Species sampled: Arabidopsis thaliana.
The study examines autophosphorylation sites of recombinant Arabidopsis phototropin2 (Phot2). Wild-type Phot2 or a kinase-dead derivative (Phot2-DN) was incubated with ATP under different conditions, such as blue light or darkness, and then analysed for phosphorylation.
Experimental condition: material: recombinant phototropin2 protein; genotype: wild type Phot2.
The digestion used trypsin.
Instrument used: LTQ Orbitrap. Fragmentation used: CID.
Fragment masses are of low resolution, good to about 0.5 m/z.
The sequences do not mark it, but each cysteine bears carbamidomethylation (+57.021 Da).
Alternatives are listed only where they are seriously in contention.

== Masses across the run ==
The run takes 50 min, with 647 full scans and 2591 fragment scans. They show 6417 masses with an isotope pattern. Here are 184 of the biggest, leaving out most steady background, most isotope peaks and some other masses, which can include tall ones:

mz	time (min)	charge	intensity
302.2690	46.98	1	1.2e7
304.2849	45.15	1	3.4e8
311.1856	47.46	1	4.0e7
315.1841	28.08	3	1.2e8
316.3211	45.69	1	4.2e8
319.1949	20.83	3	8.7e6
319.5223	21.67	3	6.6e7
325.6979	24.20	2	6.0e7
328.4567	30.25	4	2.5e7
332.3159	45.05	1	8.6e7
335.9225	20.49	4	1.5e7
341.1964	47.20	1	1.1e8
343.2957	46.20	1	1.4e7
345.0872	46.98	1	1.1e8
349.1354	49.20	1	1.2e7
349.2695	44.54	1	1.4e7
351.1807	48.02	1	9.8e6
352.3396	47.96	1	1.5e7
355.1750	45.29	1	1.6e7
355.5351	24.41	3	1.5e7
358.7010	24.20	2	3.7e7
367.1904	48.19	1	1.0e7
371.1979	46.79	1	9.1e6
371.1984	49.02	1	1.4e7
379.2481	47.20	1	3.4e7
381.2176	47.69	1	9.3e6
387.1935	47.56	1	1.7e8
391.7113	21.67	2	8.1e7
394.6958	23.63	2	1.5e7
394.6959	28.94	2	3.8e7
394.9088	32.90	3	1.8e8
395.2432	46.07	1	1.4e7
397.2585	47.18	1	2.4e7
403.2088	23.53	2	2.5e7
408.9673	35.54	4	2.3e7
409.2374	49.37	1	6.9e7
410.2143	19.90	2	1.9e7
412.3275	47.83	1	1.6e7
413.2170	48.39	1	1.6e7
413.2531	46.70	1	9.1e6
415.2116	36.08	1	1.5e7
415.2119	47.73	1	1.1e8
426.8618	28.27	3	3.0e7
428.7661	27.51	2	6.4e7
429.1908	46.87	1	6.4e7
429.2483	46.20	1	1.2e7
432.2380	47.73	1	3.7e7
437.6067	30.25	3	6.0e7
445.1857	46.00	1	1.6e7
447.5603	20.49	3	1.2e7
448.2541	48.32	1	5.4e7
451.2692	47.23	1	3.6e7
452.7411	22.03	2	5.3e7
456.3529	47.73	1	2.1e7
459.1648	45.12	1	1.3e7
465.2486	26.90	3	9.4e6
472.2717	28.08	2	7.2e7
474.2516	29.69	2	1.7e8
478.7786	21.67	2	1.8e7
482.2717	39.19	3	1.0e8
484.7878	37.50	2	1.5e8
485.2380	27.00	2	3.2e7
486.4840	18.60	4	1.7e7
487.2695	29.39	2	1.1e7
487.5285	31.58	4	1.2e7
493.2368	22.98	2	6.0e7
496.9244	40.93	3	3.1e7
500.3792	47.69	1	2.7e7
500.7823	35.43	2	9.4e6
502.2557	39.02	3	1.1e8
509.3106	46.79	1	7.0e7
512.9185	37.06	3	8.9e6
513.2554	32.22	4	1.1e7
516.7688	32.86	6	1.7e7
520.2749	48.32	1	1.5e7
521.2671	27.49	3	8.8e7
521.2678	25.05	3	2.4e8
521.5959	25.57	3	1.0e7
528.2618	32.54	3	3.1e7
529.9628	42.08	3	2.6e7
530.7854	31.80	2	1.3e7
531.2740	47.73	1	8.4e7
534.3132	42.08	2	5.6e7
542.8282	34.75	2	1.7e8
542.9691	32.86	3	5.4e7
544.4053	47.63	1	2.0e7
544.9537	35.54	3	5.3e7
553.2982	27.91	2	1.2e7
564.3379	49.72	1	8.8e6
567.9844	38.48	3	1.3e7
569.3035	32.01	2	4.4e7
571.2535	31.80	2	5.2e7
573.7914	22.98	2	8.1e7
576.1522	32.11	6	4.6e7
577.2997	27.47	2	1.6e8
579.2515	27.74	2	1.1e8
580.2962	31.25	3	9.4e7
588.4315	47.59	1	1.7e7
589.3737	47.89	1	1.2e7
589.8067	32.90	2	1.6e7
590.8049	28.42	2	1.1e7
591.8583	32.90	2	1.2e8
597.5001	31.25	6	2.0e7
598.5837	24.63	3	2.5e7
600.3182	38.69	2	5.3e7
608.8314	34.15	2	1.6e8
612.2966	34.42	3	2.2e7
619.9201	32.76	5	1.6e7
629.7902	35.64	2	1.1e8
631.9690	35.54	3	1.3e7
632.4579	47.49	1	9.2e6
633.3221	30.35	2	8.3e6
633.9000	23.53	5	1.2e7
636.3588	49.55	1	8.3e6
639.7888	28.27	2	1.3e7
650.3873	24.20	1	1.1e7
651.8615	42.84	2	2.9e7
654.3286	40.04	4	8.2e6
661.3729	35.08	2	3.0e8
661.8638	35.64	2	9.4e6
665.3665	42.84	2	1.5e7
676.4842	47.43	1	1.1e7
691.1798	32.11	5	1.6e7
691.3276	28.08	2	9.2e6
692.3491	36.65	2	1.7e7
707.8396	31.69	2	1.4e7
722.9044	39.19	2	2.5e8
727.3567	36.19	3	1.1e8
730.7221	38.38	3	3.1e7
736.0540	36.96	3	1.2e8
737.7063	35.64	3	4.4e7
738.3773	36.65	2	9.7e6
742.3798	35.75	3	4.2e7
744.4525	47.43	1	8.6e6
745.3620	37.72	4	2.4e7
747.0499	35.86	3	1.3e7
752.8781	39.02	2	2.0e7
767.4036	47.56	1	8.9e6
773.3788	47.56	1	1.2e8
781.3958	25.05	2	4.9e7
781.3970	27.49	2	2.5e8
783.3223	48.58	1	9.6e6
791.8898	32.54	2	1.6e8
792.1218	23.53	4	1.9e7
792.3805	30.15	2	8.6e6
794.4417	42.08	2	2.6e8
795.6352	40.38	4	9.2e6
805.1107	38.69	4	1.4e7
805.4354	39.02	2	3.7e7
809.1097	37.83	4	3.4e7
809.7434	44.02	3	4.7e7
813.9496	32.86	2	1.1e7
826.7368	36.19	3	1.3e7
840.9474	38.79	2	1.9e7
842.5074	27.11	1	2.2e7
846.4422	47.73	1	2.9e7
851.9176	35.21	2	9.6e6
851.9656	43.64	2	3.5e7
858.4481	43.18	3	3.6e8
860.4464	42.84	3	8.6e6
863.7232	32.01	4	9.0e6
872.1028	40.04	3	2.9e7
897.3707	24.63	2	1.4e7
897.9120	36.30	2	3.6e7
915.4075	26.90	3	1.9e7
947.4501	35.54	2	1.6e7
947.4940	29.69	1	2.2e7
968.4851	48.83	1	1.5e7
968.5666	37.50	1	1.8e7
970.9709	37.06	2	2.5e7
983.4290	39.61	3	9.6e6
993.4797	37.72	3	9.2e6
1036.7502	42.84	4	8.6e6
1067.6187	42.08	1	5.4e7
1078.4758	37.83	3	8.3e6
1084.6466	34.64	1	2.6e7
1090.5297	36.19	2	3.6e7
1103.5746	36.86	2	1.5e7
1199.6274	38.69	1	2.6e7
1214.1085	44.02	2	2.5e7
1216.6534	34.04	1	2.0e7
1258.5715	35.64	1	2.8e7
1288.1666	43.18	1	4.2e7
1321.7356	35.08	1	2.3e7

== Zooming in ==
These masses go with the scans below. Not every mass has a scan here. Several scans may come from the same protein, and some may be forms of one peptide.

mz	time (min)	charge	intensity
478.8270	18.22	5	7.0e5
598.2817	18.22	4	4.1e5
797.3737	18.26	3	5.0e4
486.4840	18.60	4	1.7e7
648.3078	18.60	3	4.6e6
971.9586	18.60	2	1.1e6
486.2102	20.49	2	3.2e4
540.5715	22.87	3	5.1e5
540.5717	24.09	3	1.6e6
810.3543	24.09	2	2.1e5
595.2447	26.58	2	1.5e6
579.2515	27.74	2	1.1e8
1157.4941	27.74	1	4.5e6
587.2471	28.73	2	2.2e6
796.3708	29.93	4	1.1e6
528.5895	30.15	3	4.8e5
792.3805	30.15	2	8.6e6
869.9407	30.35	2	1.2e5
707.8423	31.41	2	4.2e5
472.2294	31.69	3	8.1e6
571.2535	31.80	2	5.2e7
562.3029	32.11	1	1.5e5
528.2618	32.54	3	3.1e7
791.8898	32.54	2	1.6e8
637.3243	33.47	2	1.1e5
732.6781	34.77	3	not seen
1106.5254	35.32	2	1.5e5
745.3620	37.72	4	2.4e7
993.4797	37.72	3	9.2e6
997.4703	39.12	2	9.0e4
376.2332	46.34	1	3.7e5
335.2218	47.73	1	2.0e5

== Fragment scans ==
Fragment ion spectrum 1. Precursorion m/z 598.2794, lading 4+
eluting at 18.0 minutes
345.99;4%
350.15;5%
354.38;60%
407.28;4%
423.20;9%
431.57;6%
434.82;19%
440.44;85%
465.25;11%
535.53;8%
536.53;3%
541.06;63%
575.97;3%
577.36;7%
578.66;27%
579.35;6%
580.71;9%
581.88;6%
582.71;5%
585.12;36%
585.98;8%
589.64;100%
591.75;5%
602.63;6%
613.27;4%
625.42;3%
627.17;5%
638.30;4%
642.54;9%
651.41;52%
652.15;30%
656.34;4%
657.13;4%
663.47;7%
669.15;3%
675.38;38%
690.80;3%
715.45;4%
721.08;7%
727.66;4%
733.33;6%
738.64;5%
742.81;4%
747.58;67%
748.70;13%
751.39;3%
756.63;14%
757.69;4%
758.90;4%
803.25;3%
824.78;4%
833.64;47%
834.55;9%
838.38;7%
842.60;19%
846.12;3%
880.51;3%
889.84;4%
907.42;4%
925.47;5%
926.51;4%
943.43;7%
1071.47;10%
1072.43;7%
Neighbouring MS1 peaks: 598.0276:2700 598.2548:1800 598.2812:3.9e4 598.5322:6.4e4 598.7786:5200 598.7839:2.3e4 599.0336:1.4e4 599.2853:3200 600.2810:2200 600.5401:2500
Possible identities: {"ETHGSTSSSSKPPLDGN[Deamidated]NKGSSSK": "70%", "ETHGSTSSSSKPPLDGNN[Deamidated]KGSSSK": "25%"}
Too few site-determining ions to place the modification firmly.
Source protein: Phototropin-2 (PHOT2, P93025)
Peak labels (first sequence): 350.15 is b3-H2O, 354.38 is y7++, 434.82 is y13+++, 440.44 is y9++, 465.25 is y5, 535.53 is y16+++, 613.27 is b6, 642.54 is b13++ or y13-H2O++, 651.41 is y13++, 675.38 is y21+++, 715.45 is y14++, 747.58 is b15-H2O++, 756.63 is b15++, 758.90 is y15++, 833.64 is b17-H2O++, 842.60 is b17++, 943.43 is b10-H2O, 1071.47 is b11-H2O or y22-H2O++

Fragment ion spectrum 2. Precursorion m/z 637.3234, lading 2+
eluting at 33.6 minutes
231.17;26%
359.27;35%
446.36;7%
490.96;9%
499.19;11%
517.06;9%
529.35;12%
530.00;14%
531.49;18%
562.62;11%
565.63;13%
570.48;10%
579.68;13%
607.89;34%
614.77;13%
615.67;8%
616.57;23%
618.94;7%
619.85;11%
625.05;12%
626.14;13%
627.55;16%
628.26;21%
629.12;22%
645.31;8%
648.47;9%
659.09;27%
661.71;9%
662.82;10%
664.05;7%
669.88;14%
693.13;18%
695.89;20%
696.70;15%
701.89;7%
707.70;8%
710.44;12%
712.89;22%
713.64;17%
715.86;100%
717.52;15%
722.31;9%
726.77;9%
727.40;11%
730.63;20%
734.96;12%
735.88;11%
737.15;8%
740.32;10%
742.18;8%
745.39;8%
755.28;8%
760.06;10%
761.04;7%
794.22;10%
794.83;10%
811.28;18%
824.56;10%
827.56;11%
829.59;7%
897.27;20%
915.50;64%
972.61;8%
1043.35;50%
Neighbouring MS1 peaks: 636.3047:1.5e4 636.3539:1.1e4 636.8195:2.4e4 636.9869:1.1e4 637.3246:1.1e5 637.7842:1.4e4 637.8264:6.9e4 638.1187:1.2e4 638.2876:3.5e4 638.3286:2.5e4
Possible identities: {"TAEWGLSAVKPD": "98%"}
Source protein: Phototropin-2 (PHOT2, P93025)
Peak labels: 231.17 is y2, 359.27 is y3, 529.35 is y5, 628.26 is precursor-H2O++, 727.40 is b7-H2O, 745.39 is b7, 915.50 is b9, 972.61 is y9

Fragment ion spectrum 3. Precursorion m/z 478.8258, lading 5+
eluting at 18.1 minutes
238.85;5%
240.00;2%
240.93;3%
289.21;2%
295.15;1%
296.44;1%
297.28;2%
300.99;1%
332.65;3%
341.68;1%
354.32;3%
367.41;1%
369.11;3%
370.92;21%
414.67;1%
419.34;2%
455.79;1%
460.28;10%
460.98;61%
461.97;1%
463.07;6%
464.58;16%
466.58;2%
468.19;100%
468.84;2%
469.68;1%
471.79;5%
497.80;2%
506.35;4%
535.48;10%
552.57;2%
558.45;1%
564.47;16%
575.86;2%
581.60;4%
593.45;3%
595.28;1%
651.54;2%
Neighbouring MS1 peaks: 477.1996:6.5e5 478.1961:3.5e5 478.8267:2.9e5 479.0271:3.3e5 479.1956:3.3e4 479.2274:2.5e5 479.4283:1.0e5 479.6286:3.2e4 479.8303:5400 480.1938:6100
Possible identities: {"ETHGSTSSSSKPPLDGN[Deamidated]NKGSSSK": "25%", "ETHGSTSSSSKPPLDGNN[Deamidated]KGSSSK": "25%"}
Too few site-determining ions to place the modification firmly.
Source protein: Phototropin-2 (PHOT2, P93025), if the peptide is right
Peak labels (first sequence): 354.32 is y7++, 497.80 is y10++, 535.48 is y16+++, 564.47 is y17+++

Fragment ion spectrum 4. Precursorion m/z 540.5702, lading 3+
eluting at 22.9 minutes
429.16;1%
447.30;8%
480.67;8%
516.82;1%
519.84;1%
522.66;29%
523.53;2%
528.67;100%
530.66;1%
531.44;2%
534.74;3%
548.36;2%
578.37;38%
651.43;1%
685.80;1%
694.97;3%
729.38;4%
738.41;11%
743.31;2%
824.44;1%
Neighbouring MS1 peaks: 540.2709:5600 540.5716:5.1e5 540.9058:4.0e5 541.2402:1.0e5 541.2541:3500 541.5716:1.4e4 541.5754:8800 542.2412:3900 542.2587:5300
Possible identities: {"GSSSKW[Oxidation]M[Oxidation]EFQDSAK": "40%"}
Source protein: Phototropin-2 (PHOT2, P93025), if the peptide is right
Peak labels: 447.30 is b5, 534.74 is precursor-H2O+++, 548.36 is y5, 578.37 is y9-H2O++, 694.97 is y11++, 729.38 is y12-H2O++, 738.41 is y12++, 824.44 is y7

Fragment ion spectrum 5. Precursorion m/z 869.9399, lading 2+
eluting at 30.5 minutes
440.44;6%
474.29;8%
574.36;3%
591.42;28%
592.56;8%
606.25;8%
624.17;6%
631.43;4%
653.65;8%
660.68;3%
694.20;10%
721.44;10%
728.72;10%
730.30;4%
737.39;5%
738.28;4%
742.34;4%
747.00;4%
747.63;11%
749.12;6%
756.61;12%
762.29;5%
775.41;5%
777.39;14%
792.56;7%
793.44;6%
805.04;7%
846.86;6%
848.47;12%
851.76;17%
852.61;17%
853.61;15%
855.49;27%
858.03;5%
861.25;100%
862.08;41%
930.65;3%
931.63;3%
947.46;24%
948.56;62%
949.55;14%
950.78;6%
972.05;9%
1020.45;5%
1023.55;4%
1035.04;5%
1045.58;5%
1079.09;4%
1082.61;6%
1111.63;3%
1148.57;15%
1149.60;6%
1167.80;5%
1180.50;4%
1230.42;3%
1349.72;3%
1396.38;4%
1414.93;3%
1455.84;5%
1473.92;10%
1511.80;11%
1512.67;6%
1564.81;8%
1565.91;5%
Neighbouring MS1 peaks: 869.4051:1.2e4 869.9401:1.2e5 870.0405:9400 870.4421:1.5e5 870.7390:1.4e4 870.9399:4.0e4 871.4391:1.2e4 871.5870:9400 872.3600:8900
Possible identities: {"APPSPLNDAESLSERR": "65%"}
Source protein: Phototropin-2 (PHOT2, P93025), if the peptide is right
Peak labels: 474.29 is y8++, 694.20 is y12++, 728.72 is y13-H2O++, 747.63 is y6, 775.41 is b8-NH3, 792.56 is b8, 861.25 is precursor-H2O++, 930.65 is y8-NH3, 947.46 is y8, 1045.58 is y9-NH3, 1455.84 is y13-H2O, 1473.92 is y13, 1564.81 is b15, 1565.91 is b15 isotope

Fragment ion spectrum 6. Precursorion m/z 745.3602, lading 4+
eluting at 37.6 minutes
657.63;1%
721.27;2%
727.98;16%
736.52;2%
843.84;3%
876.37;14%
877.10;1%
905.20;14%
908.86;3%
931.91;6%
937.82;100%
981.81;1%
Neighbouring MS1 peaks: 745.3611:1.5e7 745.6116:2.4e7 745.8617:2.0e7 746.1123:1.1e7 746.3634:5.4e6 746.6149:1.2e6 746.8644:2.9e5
Possible identities: {"APPS[Phospho]PLNDAESLSERRSLEIFNPSSGK": "30%", "APPSPLNDAESLSERRS[Phospho]LEIFNPSSGK": "5%", "APPSPLNDAES[Phospho]LSERRSLEIFNPSSGK": "5%", "APPSPLNDAESLS[Phospho]ERRSLEIFNPSSGK": "5%"}
Too few site-determining ions to place the modification firmly.
Source protein: Phototropin-2 (PHOT2, P93025), if the peptide is right
Peak labels (first sequence): 905.20 is y24+++ or y25-H3PO4+++, 937.82 is y25+++

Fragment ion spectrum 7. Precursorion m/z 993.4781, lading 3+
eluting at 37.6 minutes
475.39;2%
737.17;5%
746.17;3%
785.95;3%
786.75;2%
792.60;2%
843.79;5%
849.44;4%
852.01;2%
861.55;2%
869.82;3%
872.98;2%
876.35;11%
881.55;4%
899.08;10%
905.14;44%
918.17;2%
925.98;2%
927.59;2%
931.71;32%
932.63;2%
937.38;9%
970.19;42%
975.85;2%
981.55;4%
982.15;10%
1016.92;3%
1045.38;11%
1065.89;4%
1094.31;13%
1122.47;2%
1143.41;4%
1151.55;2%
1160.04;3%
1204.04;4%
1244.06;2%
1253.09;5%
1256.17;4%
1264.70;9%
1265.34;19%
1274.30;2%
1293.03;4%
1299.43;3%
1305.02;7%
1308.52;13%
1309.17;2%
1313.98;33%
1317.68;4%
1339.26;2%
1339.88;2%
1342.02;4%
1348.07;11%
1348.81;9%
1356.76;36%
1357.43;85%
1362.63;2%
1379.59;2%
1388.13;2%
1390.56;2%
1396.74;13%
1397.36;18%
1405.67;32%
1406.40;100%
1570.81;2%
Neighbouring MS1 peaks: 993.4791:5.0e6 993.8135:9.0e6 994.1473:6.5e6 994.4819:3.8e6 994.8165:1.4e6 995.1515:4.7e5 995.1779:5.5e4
Possible identities: {"APPSPLNDAESLSERRS[Phospho]LEIFNPSSGK": "35%", "APPSPLNDAES[Phospho]LSERRSLEIFNPSSGK": "30%", "APPSPLNDAESLS[Phospho]ERRSLEIFNPSSGK": "20%"}
Too few site-determining ions to place the modification firmly.
Source protein: Phototropin-2 (PHOT2, P93025)
Peak labels (first sequence): 737.17 is y13-H3PO4++, 785.95 is y13++, 792.60 is b8, 849.44 is y8, 876.35 is y23+++, 905.14 is y24+++ or y25-H3PO4+++, 937.38 is y26-H3PO4+++ or y25+++, 970.19 is y26+++, 1016.92 is b19-H3PO4++, 1045.38 is y19-H3PO4++, 1094.31 is y19++, 1204.04 is b22-H3PO4++, 1256.17 is y22-H2O++, 1264.70 is y23-H3PO4++, 1265.34 is y22++, 1308.52 is y24-H3PO4++, 1313.98 is y23++, 1339.26 is b25-H3PO4++, 1348.07 is y24-H2O++, 1357.43 is y24++, 1396.74 is y12-H2O or y25-H2O++, 1405.67 is y25++, 1570.81 is y13

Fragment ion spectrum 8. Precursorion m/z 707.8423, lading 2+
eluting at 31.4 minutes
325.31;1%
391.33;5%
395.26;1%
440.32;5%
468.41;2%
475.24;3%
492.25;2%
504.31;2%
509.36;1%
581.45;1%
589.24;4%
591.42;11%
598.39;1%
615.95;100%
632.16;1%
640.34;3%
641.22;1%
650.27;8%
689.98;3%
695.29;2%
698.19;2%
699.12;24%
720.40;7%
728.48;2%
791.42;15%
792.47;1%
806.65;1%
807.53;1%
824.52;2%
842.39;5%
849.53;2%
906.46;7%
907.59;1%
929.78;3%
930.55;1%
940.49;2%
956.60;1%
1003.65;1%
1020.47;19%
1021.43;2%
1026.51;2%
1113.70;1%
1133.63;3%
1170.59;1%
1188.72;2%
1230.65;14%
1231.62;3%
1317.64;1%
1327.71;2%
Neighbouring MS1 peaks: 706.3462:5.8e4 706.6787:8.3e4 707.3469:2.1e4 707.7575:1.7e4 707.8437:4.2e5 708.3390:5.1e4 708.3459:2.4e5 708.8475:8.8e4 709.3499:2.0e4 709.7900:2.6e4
Possible identities: {"PSPLNDAESLSER": "99%"}
Source protein: Phototropin-2 (PHOT2, P93025)
Peak labels: 391.33 is y3, 504.31 is y4, 591.42 is y5, 615.95 is y11++, 650.27 is y12-H2O++, 699.12 is precursor-H2O++, 720.40 is y6, 791.42 is y7, 792.47 is y7 isotope, 906.46 is y8, 907.59 is y8 isotope, 1020.47 is y9, 1021.43 is y9 isotope, 1133.63 is y10, 1230.65 is y11, 1231.62 is y11 isotope

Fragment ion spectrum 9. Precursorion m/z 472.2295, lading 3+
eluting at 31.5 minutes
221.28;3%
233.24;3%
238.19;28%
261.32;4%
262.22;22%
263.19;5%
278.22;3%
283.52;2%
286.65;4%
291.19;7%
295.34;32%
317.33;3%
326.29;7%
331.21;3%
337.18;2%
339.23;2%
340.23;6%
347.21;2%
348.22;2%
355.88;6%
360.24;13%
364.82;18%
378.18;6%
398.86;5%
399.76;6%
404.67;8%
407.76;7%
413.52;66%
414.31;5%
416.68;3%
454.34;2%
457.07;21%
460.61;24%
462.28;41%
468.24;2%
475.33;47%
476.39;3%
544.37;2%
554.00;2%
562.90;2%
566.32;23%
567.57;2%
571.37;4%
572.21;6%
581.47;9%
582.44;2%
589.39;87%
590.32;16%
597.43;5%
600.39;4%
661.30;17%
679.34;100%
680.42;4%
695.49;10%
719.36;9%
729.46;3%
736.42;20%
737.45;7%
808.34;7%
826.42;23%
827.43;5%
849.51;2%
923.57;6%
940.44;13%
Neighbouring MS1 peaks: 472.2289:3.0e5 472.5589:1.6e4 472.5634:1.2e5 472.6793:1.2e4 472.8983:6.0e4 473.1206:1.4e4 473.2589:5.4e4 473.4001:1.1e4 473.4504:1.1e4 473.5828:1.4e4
Possible identities: {"RS[Phospho]LEIFNPSSGK": "95%"}
Source protein: Phototropin-2 (PHOT2, P93025)
Peak labels: 238.19 is y5++, 295.34 is y6++, 339.23 is b3-H3PO4, 364.82 is b6-H3PO4++, 378.18 is y4, 413.52 is b6++, 468.24 is b4-H3PO4, 475.33 is y5, 476.39 is y5 isotope, 562.90 is b9++, 566.32 is b4, 571.37 is y6-H2O, 581.47 is b5-H3PO4, 582.44 is b5-H3PO4 isotope, 589.39 is y6, 590.32 is y6 isotope, 661.30 is b5-H2O, 679.34 is b5, 680.42 is b5 isotope, 719.36 is y7-NH3, 736.42 is y7, 737.45 is y7 isotope, 826.42 is b6, 827.43 is b6 isotope, 849.51 is y8, 940.44 is b7

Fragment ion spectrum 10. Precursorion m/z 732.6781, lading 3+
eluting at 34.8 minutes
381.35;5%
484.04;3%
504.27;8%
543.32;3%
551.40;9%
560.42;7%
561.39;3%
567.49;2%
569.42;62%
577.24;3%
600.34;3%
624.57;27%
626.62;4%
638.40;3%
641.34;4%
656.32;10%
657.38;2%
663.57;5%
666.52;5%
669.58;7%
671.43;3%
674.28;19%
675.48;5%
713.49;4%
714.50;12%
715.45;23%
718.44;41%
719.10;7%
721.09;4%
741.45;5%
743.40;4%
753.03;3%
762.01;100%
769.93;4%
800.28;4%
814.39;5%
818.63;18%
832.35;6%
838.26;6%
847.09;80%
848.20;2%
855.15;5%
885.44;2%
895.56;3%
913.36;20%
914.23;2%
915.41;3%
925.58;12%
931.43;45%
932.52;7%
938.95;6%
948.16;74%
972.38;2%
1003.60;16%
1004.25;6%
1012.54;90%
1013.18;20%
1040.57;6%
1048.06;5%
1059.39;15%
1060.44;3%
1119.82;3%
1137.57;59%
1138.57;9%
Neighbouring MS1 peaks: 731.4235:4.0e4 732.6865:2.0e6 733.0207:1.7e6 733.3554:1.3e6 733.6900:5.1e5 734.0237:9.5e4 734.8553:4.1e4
Possible identities: {"TAEW[Oxidation]GLSAVKPDSGDDGISFK": "90%"}
Source protein: Phototropin-2 (PHOT2, P93025)
Peak labels: 381.35 is y3, 504.27 is b4, 543.32 is b5-H2O, 551.40 is y5, 569.42 is y11++, 624.57 is y12-H2O++, 656.32 is b6-H2O, 657.38 is b6-H2O isotope, 666.52 is y6, 674.28 is b6, 675.48 is b6 isotope, 718.44 is y14++, 743.40 is b7-H2O, 762.01 is y15++, 818.63 is y16++, 832.35 is b8, 847.09 is y17++, 913.36 is b9-H2O, 914.23 is b9-H2O isotope, 925.58 is y9, 931.43 is b9, 932.52 is b9 isotope, 948.16 is y18++, 1003.60 is y19-H2O++, 1012.54 is y19++, 1040.57 is y10, 1048.06 is y20++, 1059.39 is b10, 1060.44 is b10 isotope, 1137.57 is y11, 1138.57 is y11 isotope

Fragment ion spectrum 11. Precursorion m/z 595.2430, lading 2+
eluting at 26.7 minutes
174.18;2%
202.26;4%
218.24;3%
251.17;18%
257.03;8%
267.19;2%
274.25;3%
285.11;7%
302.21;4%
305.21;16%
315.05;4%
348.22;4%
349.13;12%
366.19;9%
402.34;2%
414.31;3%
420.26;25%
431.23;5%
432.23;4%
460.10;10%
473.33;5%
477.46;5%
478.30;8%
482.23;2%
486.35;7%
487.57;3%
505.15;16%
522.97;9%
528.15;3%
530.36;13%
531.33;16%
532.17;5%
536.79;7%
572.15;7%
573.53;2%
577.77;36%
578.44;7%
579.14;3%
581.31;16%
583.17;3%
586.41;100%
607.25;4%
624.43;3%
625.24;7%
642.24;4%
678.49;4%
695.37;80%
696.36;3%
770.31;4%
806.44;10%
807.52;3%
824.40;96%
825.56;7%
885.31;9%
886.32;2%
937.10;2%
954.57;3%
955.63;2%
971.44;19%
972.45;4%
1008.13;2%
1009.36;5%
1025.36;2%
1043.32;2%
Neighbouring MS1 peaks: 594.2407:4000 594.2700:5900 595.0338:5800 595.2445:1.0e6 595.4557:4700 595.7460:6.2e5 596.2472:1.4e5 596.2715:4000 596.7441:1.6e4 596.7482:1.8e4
Possible identities: {"W[Dioxidation]M[Oxidation]EFQDSAK": "90%"}
Source protein: Phototropin-2 (PHOT2, P93025)
Peak labels: 218.24 is y2, 305.21 is y3, 349.13 is b2-NH3, 366.19 is b2, 420.26 is y4, 486.35 is y8++, 530.36 is y5-H2O, 531.33 is y5-NH3, 532.17 is y5-NH3 isotope, 586.41 is precursor-H2O++, 642.24 is b4, 695.37 is y6, 696.36 is y6 isotope, 770.31 is b5, 806.44 is y7-H2O, 807.52 is y7-H2O isotope, 824.40 is y7, 825.56 is y7 isotope, 885.31 is b6, 886.32 is b6 isotope, 971.44 is y8, 1025.36 is b8-H2O, 1043.32 is b8

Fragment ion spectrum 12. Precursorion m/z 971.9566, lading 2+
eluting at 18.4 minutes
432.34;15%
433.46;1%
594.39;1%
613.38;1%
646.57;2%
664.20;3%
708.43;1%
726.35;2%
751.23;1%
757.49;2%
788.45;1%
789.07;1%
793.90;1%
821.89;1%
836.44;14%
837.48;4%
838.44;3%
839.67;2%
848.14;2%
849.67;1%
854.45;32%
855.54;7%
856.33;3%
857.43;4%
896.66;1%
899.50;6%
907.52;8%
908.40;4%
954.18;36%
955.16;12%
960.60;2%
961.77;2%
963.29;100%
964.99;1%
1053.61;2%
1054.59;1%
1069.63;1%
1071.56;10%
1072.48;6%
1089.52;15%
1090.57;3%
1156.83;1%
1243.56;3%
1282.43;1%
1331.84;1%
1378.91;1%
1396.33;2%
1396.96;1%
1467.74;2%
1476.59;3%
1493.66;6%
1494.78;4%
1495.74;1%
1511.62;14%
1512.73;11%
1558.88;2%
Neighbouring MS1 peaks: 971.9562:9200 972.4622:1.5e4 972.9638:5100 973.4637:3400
Possible identities: {"ETHGSTSSSSKPPLDGNNK": "99%"}
Source protein: Phototropin-2 (PHOT2, P93025)
Peak labels: 432.34 is y4, 433.46 is y4 isotope, 757.49 is y7, 836.44 is y8-H2O, 854.45 is y8, 855.54 is y8 isotope, 907.52 is y18++, 963.29 is precursor-H2O++, 1071.56 is b11-H2O, 1089.52 is b11, 1090.57 is b11 isotope, 1243.56 is y12, 1493.66 is b15-H2O, 1511.62 is b15, 1512.73 is b15 isotope, 1558.88 is y16-NH3

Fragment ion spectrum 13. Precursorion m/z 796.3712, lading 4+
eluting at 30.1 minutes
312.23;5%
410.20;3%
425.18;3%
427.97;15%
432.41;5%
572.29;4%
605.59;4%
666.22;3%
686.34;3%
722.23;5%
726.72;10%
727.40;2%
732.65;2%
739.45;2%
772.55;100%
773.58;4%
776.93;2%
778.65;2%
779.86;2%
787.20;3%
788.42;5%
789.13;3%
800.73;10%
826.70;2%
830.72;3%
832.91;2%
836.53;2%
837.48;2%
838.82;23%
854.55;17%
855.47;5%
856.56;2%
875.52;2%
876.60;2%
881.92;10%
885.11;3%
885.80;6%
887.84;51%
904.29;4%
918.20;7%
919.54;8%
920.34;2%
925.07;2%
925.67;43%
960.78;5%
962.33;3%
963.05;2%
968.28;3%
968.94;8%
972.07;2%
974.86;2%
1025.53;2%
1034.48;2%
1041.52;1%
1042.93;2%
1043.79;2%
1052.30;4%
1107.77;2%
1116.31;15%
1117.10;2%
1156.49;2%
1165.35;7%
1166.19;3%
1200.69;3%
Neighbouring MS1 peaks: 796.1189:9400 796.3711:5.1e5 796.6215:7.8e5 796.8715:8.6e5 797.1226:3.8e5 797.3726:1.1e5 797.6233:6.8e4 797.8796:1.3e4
Possible identities: {"S[Phospho]LEIFNPSSGKETHGSTSSSSKPPLDGNNK": "90%"}
Source protein: Phototropin-2 (PHOT2, P93025)
Peak labels: 312.23 is b3-H3PO4, 410.20 is b3, 425.18 is b4-H3PO4, 427.97 is y8++, 432.41 is y4, 686.34 is b6-H3PO4, 788.42 is y16++, 800.73 is y24+++, 838.82 is y25+++, 854.55 is y8, 855.47 is y8 isotope, 881.92 is y26-NH3+++ or y26-H2O+++, 887.84 is y26+++, 1116.31 is b22-H3PO4++

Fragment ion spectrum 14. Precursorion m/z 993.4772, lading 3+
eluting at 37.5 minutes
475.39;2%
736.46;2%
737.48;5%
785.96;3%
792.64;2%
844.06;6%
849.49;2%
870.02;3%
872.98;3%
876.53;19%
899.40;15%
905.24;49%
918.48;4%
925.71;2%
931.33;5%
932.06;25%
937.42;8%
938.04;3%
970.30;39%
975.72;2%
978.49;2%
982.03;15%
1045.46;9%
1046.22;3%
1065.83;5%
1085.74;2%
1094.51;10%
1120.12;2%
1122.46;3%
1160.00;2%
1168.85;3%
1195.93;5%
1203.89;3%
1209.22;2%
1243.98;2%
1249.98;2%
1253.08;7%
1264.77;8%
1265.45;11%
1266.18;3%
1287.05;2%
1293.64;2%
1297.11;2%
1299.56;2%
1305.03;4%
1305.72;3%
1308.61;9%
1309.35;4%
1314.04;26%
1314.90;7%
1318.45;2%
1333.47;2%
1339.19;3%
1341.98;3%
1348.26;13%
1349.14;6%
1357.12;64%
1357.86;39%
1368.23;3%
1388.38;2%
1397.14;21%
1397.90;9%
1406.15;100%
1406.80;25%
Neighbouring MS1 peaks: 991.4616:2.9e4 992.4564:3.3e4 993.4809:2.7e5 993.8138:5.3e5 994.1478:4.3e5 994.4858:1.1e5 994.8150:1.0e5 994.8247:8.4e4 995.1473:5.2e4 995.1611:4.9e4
Relative to scan 9, the neutral mass is about 1563.74 Da heavier. Recurring here: scan 9's y5, y7 and y8.
Possible identities: {"APPSPLNDAESLSERRS[Phospho]LEIFNPSSGK": "60%", "APPSPLNDAES[Phospho]LSERRSLEIFNPSSGK": "15%", "APPSPLNDAESLS[Phospho]ERRSLEIFNPSSGK": "10%"}
Too few site-determining ions to place the modification firmly.
Source protein: Phototropin-2 (PHOT2, P93025)
Peak labels (first sequence): 475.39 is y5, 736.46 is y7, 785.96 is y13++, 849.49 is y8, 876.53 is y23+++, 905.24 is y24+++, 937.42 is y26-H3PO4+++ or y25+++, 970.30 is y26+++, 978.49 is y9, 1045.46 is y19-H3PO4++, 1094.51 is y19++, 1203.89 is b22-H3PO4++, 1264.77 is y23-H3PO4++, 1265.45 is y22++, 1308.61 is y24-H3PO4++, 1314.04 is y23++, 1339.19 is b25-H3PO4++, 1348.26 is y24-H2O++, 1357.12 is y24++, 1397.14 is y25-NH3++ or y25-H2O++, 1406.15 is y25++

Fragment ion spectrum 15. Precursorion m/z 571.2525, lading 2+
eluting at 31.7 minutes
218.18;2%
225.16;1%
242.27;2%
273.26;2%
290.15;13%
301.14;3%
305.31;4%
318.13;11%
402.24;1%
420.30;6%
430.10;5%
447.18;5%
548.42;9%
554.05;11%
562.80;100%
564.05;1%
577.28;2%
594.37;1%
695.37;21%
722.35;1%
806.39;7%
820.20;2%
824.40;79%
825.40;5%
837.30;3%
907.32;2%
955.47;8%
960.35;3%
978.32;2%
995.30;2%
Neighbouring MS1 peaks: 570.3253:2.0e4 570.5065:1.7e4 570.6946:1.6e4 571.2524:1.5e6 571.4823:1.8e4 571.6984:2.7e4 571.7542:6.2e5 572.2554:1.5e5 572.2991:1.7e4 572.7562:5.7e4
Against scan 11, the neutral mass is about 47.98 Da lighter. Shared peaks include that scan's y2, y3, y4, y6 and y7. Shifted by that mass: scan 11's b2 to 318.13, b5 to 722.35, b6 to 837.30.
Possible identities: {"WMEFQDSAK": "99%"}
Source protein: Phototropin-2 (PHOT2, P93025)
Peak labels: 218.18 is y2, 290.15 is a2, 301.14 is b2-NH3, 305.31 is y3, 318.13 is b2, 402.24 is y4-H2O, 420.30 is y4, 447.18 is b3, 548.42 is y5, 695.37 is y6, 722.35 is b5, 806.39 is y7-H2O, 820.20 is b6-NH3, 824.40 is y7, 825.40 is y7 isotope, 837.30 is b6, 907.32 is b7-NH3, 955.47 is y8

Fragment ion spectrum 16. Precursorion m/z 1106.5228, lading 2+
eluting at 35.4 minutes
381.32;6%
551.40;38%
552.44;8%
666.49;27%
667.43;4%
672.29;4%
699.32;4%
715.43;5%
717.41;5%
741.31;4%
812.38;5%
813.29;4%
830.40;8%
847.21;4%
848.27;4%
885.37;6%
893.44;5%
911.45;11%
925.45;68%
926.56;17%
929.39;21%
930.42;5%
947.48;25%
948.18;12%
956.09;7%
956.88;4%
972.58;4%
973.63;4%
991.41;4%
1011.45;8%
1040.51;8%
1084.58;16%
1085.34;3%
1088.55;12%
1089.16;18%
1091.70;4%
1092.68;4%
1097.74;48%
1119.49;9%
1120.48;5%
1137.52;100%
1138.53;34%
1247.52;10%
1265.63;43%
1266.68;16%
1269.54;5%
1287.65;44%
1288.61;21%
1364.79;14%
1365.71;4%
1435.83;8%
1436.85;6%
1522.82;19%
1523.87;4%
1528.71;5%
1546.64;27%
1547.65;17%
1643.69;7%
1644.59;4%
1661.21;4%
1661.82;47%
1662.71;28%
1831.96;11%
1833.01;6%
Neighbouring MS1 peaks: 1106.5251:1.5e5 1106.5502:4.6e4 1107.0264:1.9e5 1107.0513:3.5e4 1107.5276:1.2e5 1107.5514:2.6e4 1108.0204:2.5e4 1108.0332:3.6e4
Against scan 10, the neutral mass is about 16.02 Da heavier. The peaks in common include that scan's y3, y5, y6, y9, y10, y11 and y17++. Shifted by that mass, divided by the ion's charge: scan 10's b9 to 947.48, y18++ to 956.09.
Possible identities: {"TAEW[Dioxidation]GLSAVKPDSGDDGISFK": "85%"}
Source protein: Phototropin-2 (PHOT2, P93025)
Peak labels: 381.32 is y3, 551.40 is y5, 552.44 is y5 isotope, 666.49 is y6, 667.43 is y6 isotope, 672.29 is b6-H2O, 830.40 is b8-H2O, 847.21 is y17++, 925.45 is y9, 926.56 is y9 isotope, 929.39 is b9-H2O, 947.48 is b9, 956.09 is y18++, 1040.51 is y10, 1097.74 is precursor-H2O++, 1119.49 is y11-H2O, 1137.52 is y11, 1138.53 is y11 isotope, 1265.63 is y12, 1266.68 is y12 isotope, 1269.54 is b12-H2O, 1287.65 is b12, 1288.61 is b12 isotope, 1364.79 is y13, 1365.71 is y13 isotope, 1435.83 is y14, 1436.85 is y14 isotope, 1522.82 is y15, 1523.87 is y15 isotope, 1528.71 is b15-H2O, 1546.64 is b15, 1547.65 is b15 isotope, 1643.69 is b16-H2O, 1644.59 is b16-H2O isotope, 1661.82 is b16, 1662.71 is b16 isotope, 1831.96 is b18, 1833.01 is b18 isotope

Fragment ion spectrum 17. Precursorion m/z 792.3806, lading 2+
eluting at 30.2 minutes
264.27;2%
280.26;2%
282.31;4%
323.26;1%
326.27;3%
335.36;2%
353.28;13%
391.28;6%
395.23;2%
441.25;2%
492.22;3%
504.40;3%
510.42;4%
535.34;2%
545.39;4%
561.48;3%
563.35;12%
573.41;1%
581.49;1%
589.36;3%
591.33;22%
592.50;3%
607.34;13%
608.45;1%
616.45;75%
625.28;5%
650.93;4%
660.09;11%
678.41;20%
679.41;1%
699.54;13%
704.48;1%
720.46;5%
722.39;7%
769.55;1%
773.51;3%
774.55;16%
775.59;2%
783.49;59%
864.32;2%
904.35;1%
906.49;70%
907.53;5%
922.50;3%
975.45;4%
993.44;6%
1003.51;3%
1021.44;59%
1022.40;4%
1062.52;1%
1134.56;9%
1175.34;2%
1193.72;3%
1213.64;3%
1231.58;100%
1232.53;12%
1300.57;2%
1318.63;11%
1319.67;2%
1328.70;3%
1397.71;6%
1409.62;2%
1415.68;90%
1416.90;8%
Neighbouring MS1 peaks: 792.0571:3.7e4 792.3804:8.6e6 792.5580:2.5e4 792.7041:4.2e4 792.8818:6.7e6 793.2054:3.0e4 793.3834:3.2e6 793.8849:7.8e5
Compared with scan 8, the neutral mass is about 169.08 Da heavier. The peaks in common include that scan's y3, y4, y5, y6, y8 and y11++.
Possible identities: {"APPSPLN[Deamidated]DAESLSER": "99%"}
Source protein: Phototropin-2 (PHOT2, P93025)
Peak labels: 353.28 is b4, 391.28 is y3, 504.40 is y4, 545.39 is b6-H2O, 563.35 is b6, 591.33 is y5, 592.50 is y5 isotope, 607.34 is y11-H2O++, 616.45 is y11++, 650.93 is y12-H2O++, 660.09 is y12++, 678.41 is b7, 679.41 is b7 isotope, 699.54 is y13-H2O++, 720.46 is y6, 773.51 is y7-H2O, 783.49 is precursor-H2O++, 864.32 is b9, 906.49 is y8, 907.53 is y8 isotope, 975.45 is b10-H2O, 993.44 is b10, 1003.51 is y9-H2O, 1021.44 is y9, 1022.40 is y9 isotope, 1062.52 is b11-H2O, 1134.56 is y10, 1193.72 is b12, 1213.64 is y11-H2O, 1231.58 is y11, 1232.53 is y11 isotope, 1318.63 is y12, 1319.67 is y12 isotope, 1397.71 is y13-H2O, 1409.62 is b14, 1415.68 is y13

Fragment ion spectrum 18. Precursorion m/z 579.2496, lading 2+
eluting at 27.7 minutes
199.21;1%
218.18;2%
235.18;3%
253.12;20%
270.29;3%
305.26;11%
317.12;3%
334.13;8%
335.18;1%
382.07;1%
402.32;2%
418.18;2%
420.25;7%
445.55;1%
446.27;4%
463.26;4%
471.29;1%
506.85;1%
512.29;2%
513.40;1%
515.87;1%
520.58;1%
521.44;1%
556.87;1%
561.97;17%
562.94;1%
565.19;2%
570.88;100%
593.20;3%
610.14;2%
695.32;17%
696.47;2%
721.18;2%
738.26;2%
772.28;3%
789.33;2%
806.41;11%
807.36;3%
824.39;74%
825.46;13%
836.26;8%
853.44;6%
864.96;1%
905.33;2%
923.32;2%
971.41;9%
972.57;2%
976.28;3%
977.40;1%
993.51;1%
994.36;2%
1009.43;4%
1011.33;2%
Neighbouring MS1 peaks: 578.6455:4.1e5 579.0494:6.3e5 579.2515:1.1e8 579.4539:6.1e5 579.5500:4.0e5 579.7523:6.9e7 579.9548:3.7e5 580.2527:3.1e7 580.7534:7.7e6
Against scan 15, the neutral mass is about 15.99 Da heavier. The peaks in common include that scan's y2, y3, y4, y6 and y7. Moved by the same mass: that scan's b2 to 334.13, b3 to 463.26, b5 to 738.26, b6 to 853.44, y8 to 971.41.
Possible identities: {"WM[Oxidation]EFQDSAK": "99%"}
Source protein: Phototropin-2 (PHOT2, P93025)
Peak labels: 218.18 is y2, 305.26 is y3, 317.12 is b2-NH3, 334.13 is b2, 420.25 is y4, 463.26 is b3, 593.20 is b4-NH3, 610.14 is b4, 695.32 is y6, 696.47 is y6 isotope, 738.26 is b5, 806.41 is y7-H2O, 824.39 is y7, 825.46 is y7 isotope, 836.26 is b6-NH3, 853.44 is b6, 923.32 is b7-NH3, 971.41 is y8, 972.57 is y8 isotope, 1011.33 is b8

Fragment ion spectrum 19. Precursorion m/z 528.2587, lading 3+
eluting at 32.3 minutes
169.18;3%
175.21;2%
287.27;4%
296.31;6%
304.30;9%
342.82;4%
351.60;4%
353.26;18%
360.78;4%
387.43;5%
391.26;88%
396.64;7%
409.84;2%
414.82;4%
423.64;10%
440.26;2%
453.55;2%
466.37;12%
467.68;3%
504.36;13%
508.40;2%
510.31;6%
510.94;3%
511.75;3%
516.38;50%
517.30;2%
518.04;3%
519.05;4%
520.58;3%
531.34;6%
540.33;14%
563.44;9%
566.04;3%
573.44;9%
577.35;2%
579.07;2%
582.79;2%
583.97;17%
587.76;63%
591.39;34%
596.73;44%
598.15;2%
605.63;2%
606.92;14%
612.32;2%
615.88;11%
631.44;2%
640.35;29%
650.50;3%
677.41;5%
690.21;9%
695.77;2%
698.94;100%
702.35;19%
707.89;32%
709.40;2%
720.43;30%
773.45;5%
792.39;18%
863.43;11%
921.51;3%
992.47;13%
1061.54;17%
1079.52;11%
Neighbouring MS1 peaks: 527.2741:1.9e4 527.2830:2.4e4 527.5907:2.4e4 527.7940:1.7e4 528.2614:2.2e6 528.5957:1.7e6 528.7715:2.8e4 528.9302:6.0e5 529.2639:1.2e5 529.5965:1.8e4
Against scan 17, the neutral mass is about 0.99 Da lighter. The peaks in common include scan 17's b4, b6, y3, y4, y5 and y6.
Possible identities: {"APPSPLNDAESLSER": "99%"}
Source protein: Phototropin-2 (PHOT2, P93025)
Peak labels: 169.18 is b2, 175.21 is y1, 296.31 is y5++, 304.30 is y2, 353.26 is b4, 360.78 is y6++, 391.26 is y3, 504.36 is y4, 510.94 is y9++, 531.34 is b11-H2O++, 540.33 is b11++, 563.44 is b6, 573.44 is y5-H2O, 587.76 is b12-H2O++, 591.39 is y5, 596.73 is b12++, 606.92 is y11-H2O++, 615.88 is y11++, 631.44 is b13-H2O++, 640.35 is b13++, 677.41 is b7, 698.94 is y13-H2O++, 702.35 is y6-H2O, 707.89 is y13++, 720.43 is y6, 773.45 is y7-H2O, 792.39 is b8, 863.43 is b9, 992.47 is b10, 1061.54 is b11-H2O, 1079.52 is b11

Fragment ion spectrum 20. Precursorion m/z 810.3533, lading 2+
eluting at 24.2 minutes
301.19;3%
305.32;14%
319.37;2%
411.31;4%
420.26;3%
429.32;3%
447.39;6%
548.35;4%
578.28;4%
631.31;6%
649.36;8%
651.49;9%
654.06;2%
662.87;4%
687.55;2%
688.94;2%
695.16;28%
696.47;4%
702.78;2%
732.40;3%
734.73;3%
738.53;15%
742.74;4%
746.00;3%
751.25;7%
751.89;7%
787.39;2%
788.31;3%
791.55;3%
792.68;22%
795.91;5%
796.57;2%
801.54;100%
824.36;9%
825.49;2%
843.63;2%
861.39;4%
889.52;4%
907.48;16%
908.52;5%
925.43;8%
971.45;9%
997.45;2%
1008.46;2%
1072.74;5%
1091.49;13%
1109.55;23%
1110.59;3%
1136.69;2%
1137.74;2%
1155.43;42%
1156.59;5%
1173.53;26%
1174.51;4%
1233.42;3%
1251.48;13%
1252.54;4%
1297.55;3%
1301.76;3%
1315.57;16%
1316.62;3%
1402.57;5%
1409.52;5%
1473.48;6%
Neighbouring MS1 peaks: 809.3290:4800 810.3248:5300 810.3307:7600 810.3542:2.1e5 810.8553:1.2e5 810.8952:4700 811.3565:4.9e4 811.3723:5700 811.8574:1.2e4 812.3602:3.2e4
Against scan 18, this peptide measures about 462.21 Da heavier. Recurring here: scan 18's y3, y4, y7 and y8. Shifted by that mass: that scan's b2 to 796.57 (b7 here), b3 to 925.43 (b8 here), b6 to 1315.57 (b11 here), b8 to 1473.48 (b13 here).
Possible identities: {"GSSSKW[Oxidation]M[Oxidation]EFQDSAK": "90%"}
Source protein: Phototropin-2 (PHOT2, P93025)
Peak labels: 301.19 is b4-H2O, 305.32 is y3, 420.26 is y4, 429.32 is b5-H2O, 447.39 is b5, 548.35 is y5, 631.31 is b6-H2O, 649.36 is b6, 651.49 is y10++, 695.16 is y6 or y11++, 738.53 is y12++, 796.57 is b7, 801.54 is precursor-H2O++, 824.36 is y7, 825.49 is y7 isotope, 907.48 is b8-H2O, 925.43 is b8, 971.45 is y8, 1155.43 is y9-H2O, 1173.53 is y9, 1174.51 is y9 isotope, 1297.55 is b11-H2O, 1301.76 is y10, 1315.57 is b11, 1316.62 is b11 isotope, 1402.57 is b12, 1473.48 is b13

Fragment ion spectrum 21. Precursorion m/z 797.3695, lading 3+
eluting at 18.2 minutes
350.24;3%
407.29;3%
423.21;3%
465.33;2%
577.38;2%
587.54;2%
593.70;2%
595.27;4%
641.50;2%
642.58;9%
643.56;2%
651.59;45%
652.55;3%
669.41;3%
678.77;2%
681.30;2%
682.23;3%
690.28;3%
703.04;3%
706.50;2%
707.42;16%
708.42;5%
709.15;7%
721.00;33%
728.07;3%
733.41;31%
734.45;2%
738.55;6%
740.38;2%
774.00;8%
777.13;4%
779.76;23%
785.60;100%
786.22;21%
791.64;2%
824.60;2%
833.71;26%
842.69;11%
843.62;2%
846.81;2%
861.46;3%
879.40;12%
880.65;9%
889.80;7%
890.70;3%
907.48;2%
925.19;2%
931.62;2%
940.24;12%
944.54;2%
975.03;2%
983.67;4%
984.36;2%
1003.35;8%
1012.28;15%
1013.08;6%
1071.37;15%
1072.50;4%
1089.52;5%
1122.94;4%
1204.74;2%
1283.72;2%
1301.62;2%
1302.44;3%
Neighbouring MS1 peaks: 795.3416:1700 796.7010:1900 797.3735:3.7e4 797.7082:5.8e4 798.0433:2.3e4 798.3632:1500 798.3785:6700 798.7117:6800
Compared with scan 12, this peptide measures about 447.19 Da heavier. Shifted by that mass: that scan's y4 to 879.40 (y9 here), y7 to 1204.74 (y12 here), y8 to 1301.62 (y13 here).
Possible identities: {"ETHGSTSSSSKPPLDGN[Deamidated]NKGSSSK": "75%", "ETHGSTSSSSKPPLDGNN[Deamidated]KGSSSK": "20%"}
Too few site-determining ions to place the modification firmly.
Source protein: Phototropin-2 (PHOT2, P93025)
Peak labels (first sequence): 350.24 is b3-H2O, 407.29 is b4-H2O, 465.33 is y5, 595.27 is b6-H2O, 642.58 is b13++ or y13-H2O++, 651.59 is y13++, 682.23 is b7-H2O, 707.42 is y7, 708.42 is y7 isotope, 721.00 is y22+++, 842.69 is b17++, 861.46 is y9-H2O, 879.40 is y9, 880.65 is y18-H2O++, 940.24 is y19++, 1012.28 is y21++, 1071.37 is b11-H2O or y22-H2O++, 1204.74 is y12, 1301.62 is y13

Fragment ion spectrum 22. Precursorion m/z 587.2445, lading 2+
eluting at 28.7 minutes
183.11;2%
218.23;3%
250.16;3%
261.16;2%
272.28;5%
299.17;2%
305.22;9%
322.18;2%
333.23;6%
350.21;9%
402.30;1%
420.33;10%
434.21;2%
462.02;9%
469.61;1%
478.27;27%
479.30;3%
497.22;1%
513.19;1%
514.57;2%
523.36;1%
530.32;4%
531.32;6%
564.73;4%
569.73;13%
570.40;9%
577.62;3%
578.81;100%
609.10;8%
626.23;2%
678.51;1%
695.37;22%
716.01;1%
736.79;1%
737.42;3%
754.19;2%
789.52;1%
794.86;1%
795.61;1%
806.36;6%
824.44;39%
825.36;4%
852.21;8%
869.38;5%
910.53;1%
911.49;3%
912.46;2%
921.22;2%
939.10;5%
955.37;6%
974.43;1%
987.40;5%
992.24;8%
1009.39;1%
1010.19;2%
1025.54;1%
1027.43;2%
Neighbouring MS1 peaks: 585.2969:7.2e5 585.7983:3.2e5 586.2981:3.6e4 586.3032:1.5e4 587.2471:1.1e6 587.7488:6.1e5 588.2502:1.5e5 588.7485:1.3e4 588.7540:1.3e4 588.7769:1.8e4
Compared with scan 11, this peptide measures about 16.00 Da lighter. The peaks in common include scan 11's y2, y3, y4, y6 and y7. Moved by the same mass: that scan's b2 to 350.21, b4 to 626.23, b6 to 869.38, b8 to 1027.43, y8 to 955.37.
Possible identities: {"W[Dioxidation]MEFQDSAK": "80%", "WM[Dioxidation]EFQDSAK": "10%"}
Too few site-determining ions to place the modification firmly.
Source protein: Phototropin-2 (PHOT2, P93025)
Peak labels (first sequence): 218.23 is y2, 305.22 is y3, 322.18 is a2, 350.21 is b2, 420.33 is y4, 478.27 is y8++, 530.32 is y5-H2O, 531.32 is y5-NH3, 626.23 is b4, 695.37 is y6, 737.42 is b5-NH3, 806.36 is y7-H2O, 824.44 is y7, 825.36 is y7 isotope, 869.38 is b6, 955.37 is y8, 1027.43 is b8

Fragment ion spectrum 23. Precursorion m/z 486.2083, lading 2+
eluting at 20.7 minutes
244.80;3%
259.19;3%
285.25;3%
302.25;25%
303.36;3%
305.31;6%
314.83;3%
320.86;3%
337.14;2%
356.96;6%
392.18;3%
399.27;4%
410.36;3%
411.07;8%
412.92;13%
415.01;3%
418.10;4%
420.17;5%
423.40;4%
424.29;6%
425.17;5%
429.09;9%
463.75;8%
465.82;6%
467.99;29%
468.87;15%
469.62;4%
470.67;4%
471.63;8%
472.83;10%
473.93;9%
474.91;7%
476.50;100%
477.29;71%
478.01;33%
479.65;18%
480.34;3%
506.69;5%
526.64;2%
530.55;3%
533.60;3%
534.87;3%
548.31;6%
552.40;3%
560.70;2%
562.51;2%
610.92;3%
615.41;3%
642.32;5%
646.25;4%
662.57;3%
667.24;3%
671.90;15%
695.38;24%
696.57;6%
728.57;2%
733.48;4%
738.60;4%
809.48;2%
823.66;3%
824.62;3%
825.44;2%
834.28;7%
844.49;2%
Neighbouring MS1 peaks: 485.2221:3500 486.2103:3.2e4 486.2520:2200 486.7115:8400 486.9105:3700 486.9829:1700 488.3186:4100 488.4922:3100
Against scan 18, this peptide measures about 186.08 Da lighter. Shared peaks include scan 18's y3 and y6. Shifted by that mass: that scan's b4 to 424.29 (b3 here), b5 to 552.40 (b4 here), b6 to 667.24 (b5 here).
Possible identities: {"M[Oxidation]EFQDSAK": "99%"}
Source protein: Phototropin-2 (PHOT2, P93025)
Peak labels: 259.19 is b2-H2O, 305.31 is y3, 412.92 is y7++, 424.29 is b3, 548.31 is y5, 552.40 is b4, 667.24 is b5, 695.38 is y6, 696.57 is y6 isotope

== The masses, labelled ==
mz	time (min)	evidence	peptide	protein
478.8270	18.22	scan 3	ETHGSTSSSSKPPLDGN[Deamidated]NKGSSSK (only a guess)	PHOT2, if the peptide is right
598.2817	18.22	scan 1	ETHGSTSSSSKPPLDGN[Deamidated]NKGSSSK (site uncertain)	PHOT2
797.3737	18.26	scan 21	ETHGSTSSSSKPPLDGN[Deamidated]NKGSSSK (site uncertain)	PHOT2
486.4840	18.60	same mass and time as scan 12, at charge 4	ETHGSTSSSSKPPLDGNNK	PHOT2
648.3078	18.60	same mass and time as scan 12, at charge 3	ETHGSTSSSSKPPLDGNNK	PHOT2
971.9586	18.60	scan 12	ETHGSTSSSSKPPLDGNNK	PHOT2
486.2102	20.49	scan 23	M[Oxidation]EFQDSAK	PHOT2
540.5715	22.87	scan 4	GSSSKW[Oxidation]M[Oxidation]EFQDSAK (only a guess)	PHOT2, if the peptide is right
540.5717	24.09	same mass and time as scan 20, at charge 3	GSSSKW[Oxidation]M[Oxidation]EFQDSAK	PHOT2
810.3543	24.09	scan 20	GSSSKW[Oxidation]M[Oxidation]EFQDSAK	PHOT2
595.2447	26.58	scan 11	W[Dioxidation]M[Oxidation]EFQDSAK	PHOT2
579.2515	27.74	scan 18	WM[Oxidation]EFQDSAK	PHOT2
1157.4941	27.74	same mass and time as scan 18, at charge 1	WM[Oxidation]EFQDSAK	PHOT2
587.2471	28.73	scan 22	W[Dioxidation]MEFQDSAK (site uncertain)	PHOT2
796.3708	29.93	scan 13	S[Phospho]LEIFNPSSGKETHGSTSSSSKPPLDGNNK	PHOT2
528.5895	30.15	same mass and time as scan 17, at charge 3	APPSPLN[Deamidated]DAESLSER	PHOT2
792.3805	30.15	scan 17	APPSPLN[Deamidated]DAESLSER	PHOT2
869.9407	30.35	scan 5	APPSPLNDAESLSERR (uncertain)	PHOT2, if the peptide is right
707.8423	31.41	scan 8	PSPLNDAESLSER	PHOT2
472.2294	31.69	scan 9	RS[Phospho]LEIFNPSSGK	PHOT2
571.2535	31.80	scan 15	WMEFQDSAK	PHOT2
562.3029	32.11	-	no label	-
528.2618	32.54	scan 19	APPSPLNDAESLSER	PHOT2
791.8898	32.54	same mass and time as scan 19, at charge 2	APPSPLNDAESLSER	PHOT2
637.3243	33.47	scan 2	TAEWGLSAVKPD	PHOT2
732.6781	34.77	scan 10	TAEW[Oxidation]GLSAVKPDSGDDGISFK	PHOT2
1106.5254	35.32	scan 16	TAEW[Dioxidation]GLSAVKPDSGDDGISFK	PHOT2
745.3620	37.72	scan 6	APPS[Phospho]PLNDAESLSERRSLEIFNPSSGK (only a guess)	PHOT2, if the peptide is right
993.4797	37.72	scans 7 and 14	APPSPLNDAESLSERRS[Phospho]LEIFNPSSGK (site uncertain)	PHOT2
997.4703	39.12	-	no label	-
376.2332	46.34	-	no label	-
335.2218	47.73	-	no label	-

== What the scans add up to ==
- Scans 1, 2, 7, 8, 9, 10, 11, 12, 13, 14, 15, 16, 17, 18, 19, 20, 21, 22 and 23: 12 peptides of Phototropin-2 (PHOT2, P93025). These scans cover residues 6-65 and 70-90 of its 915 residues. Scans 3, 4, 5 and 6 may belong here too.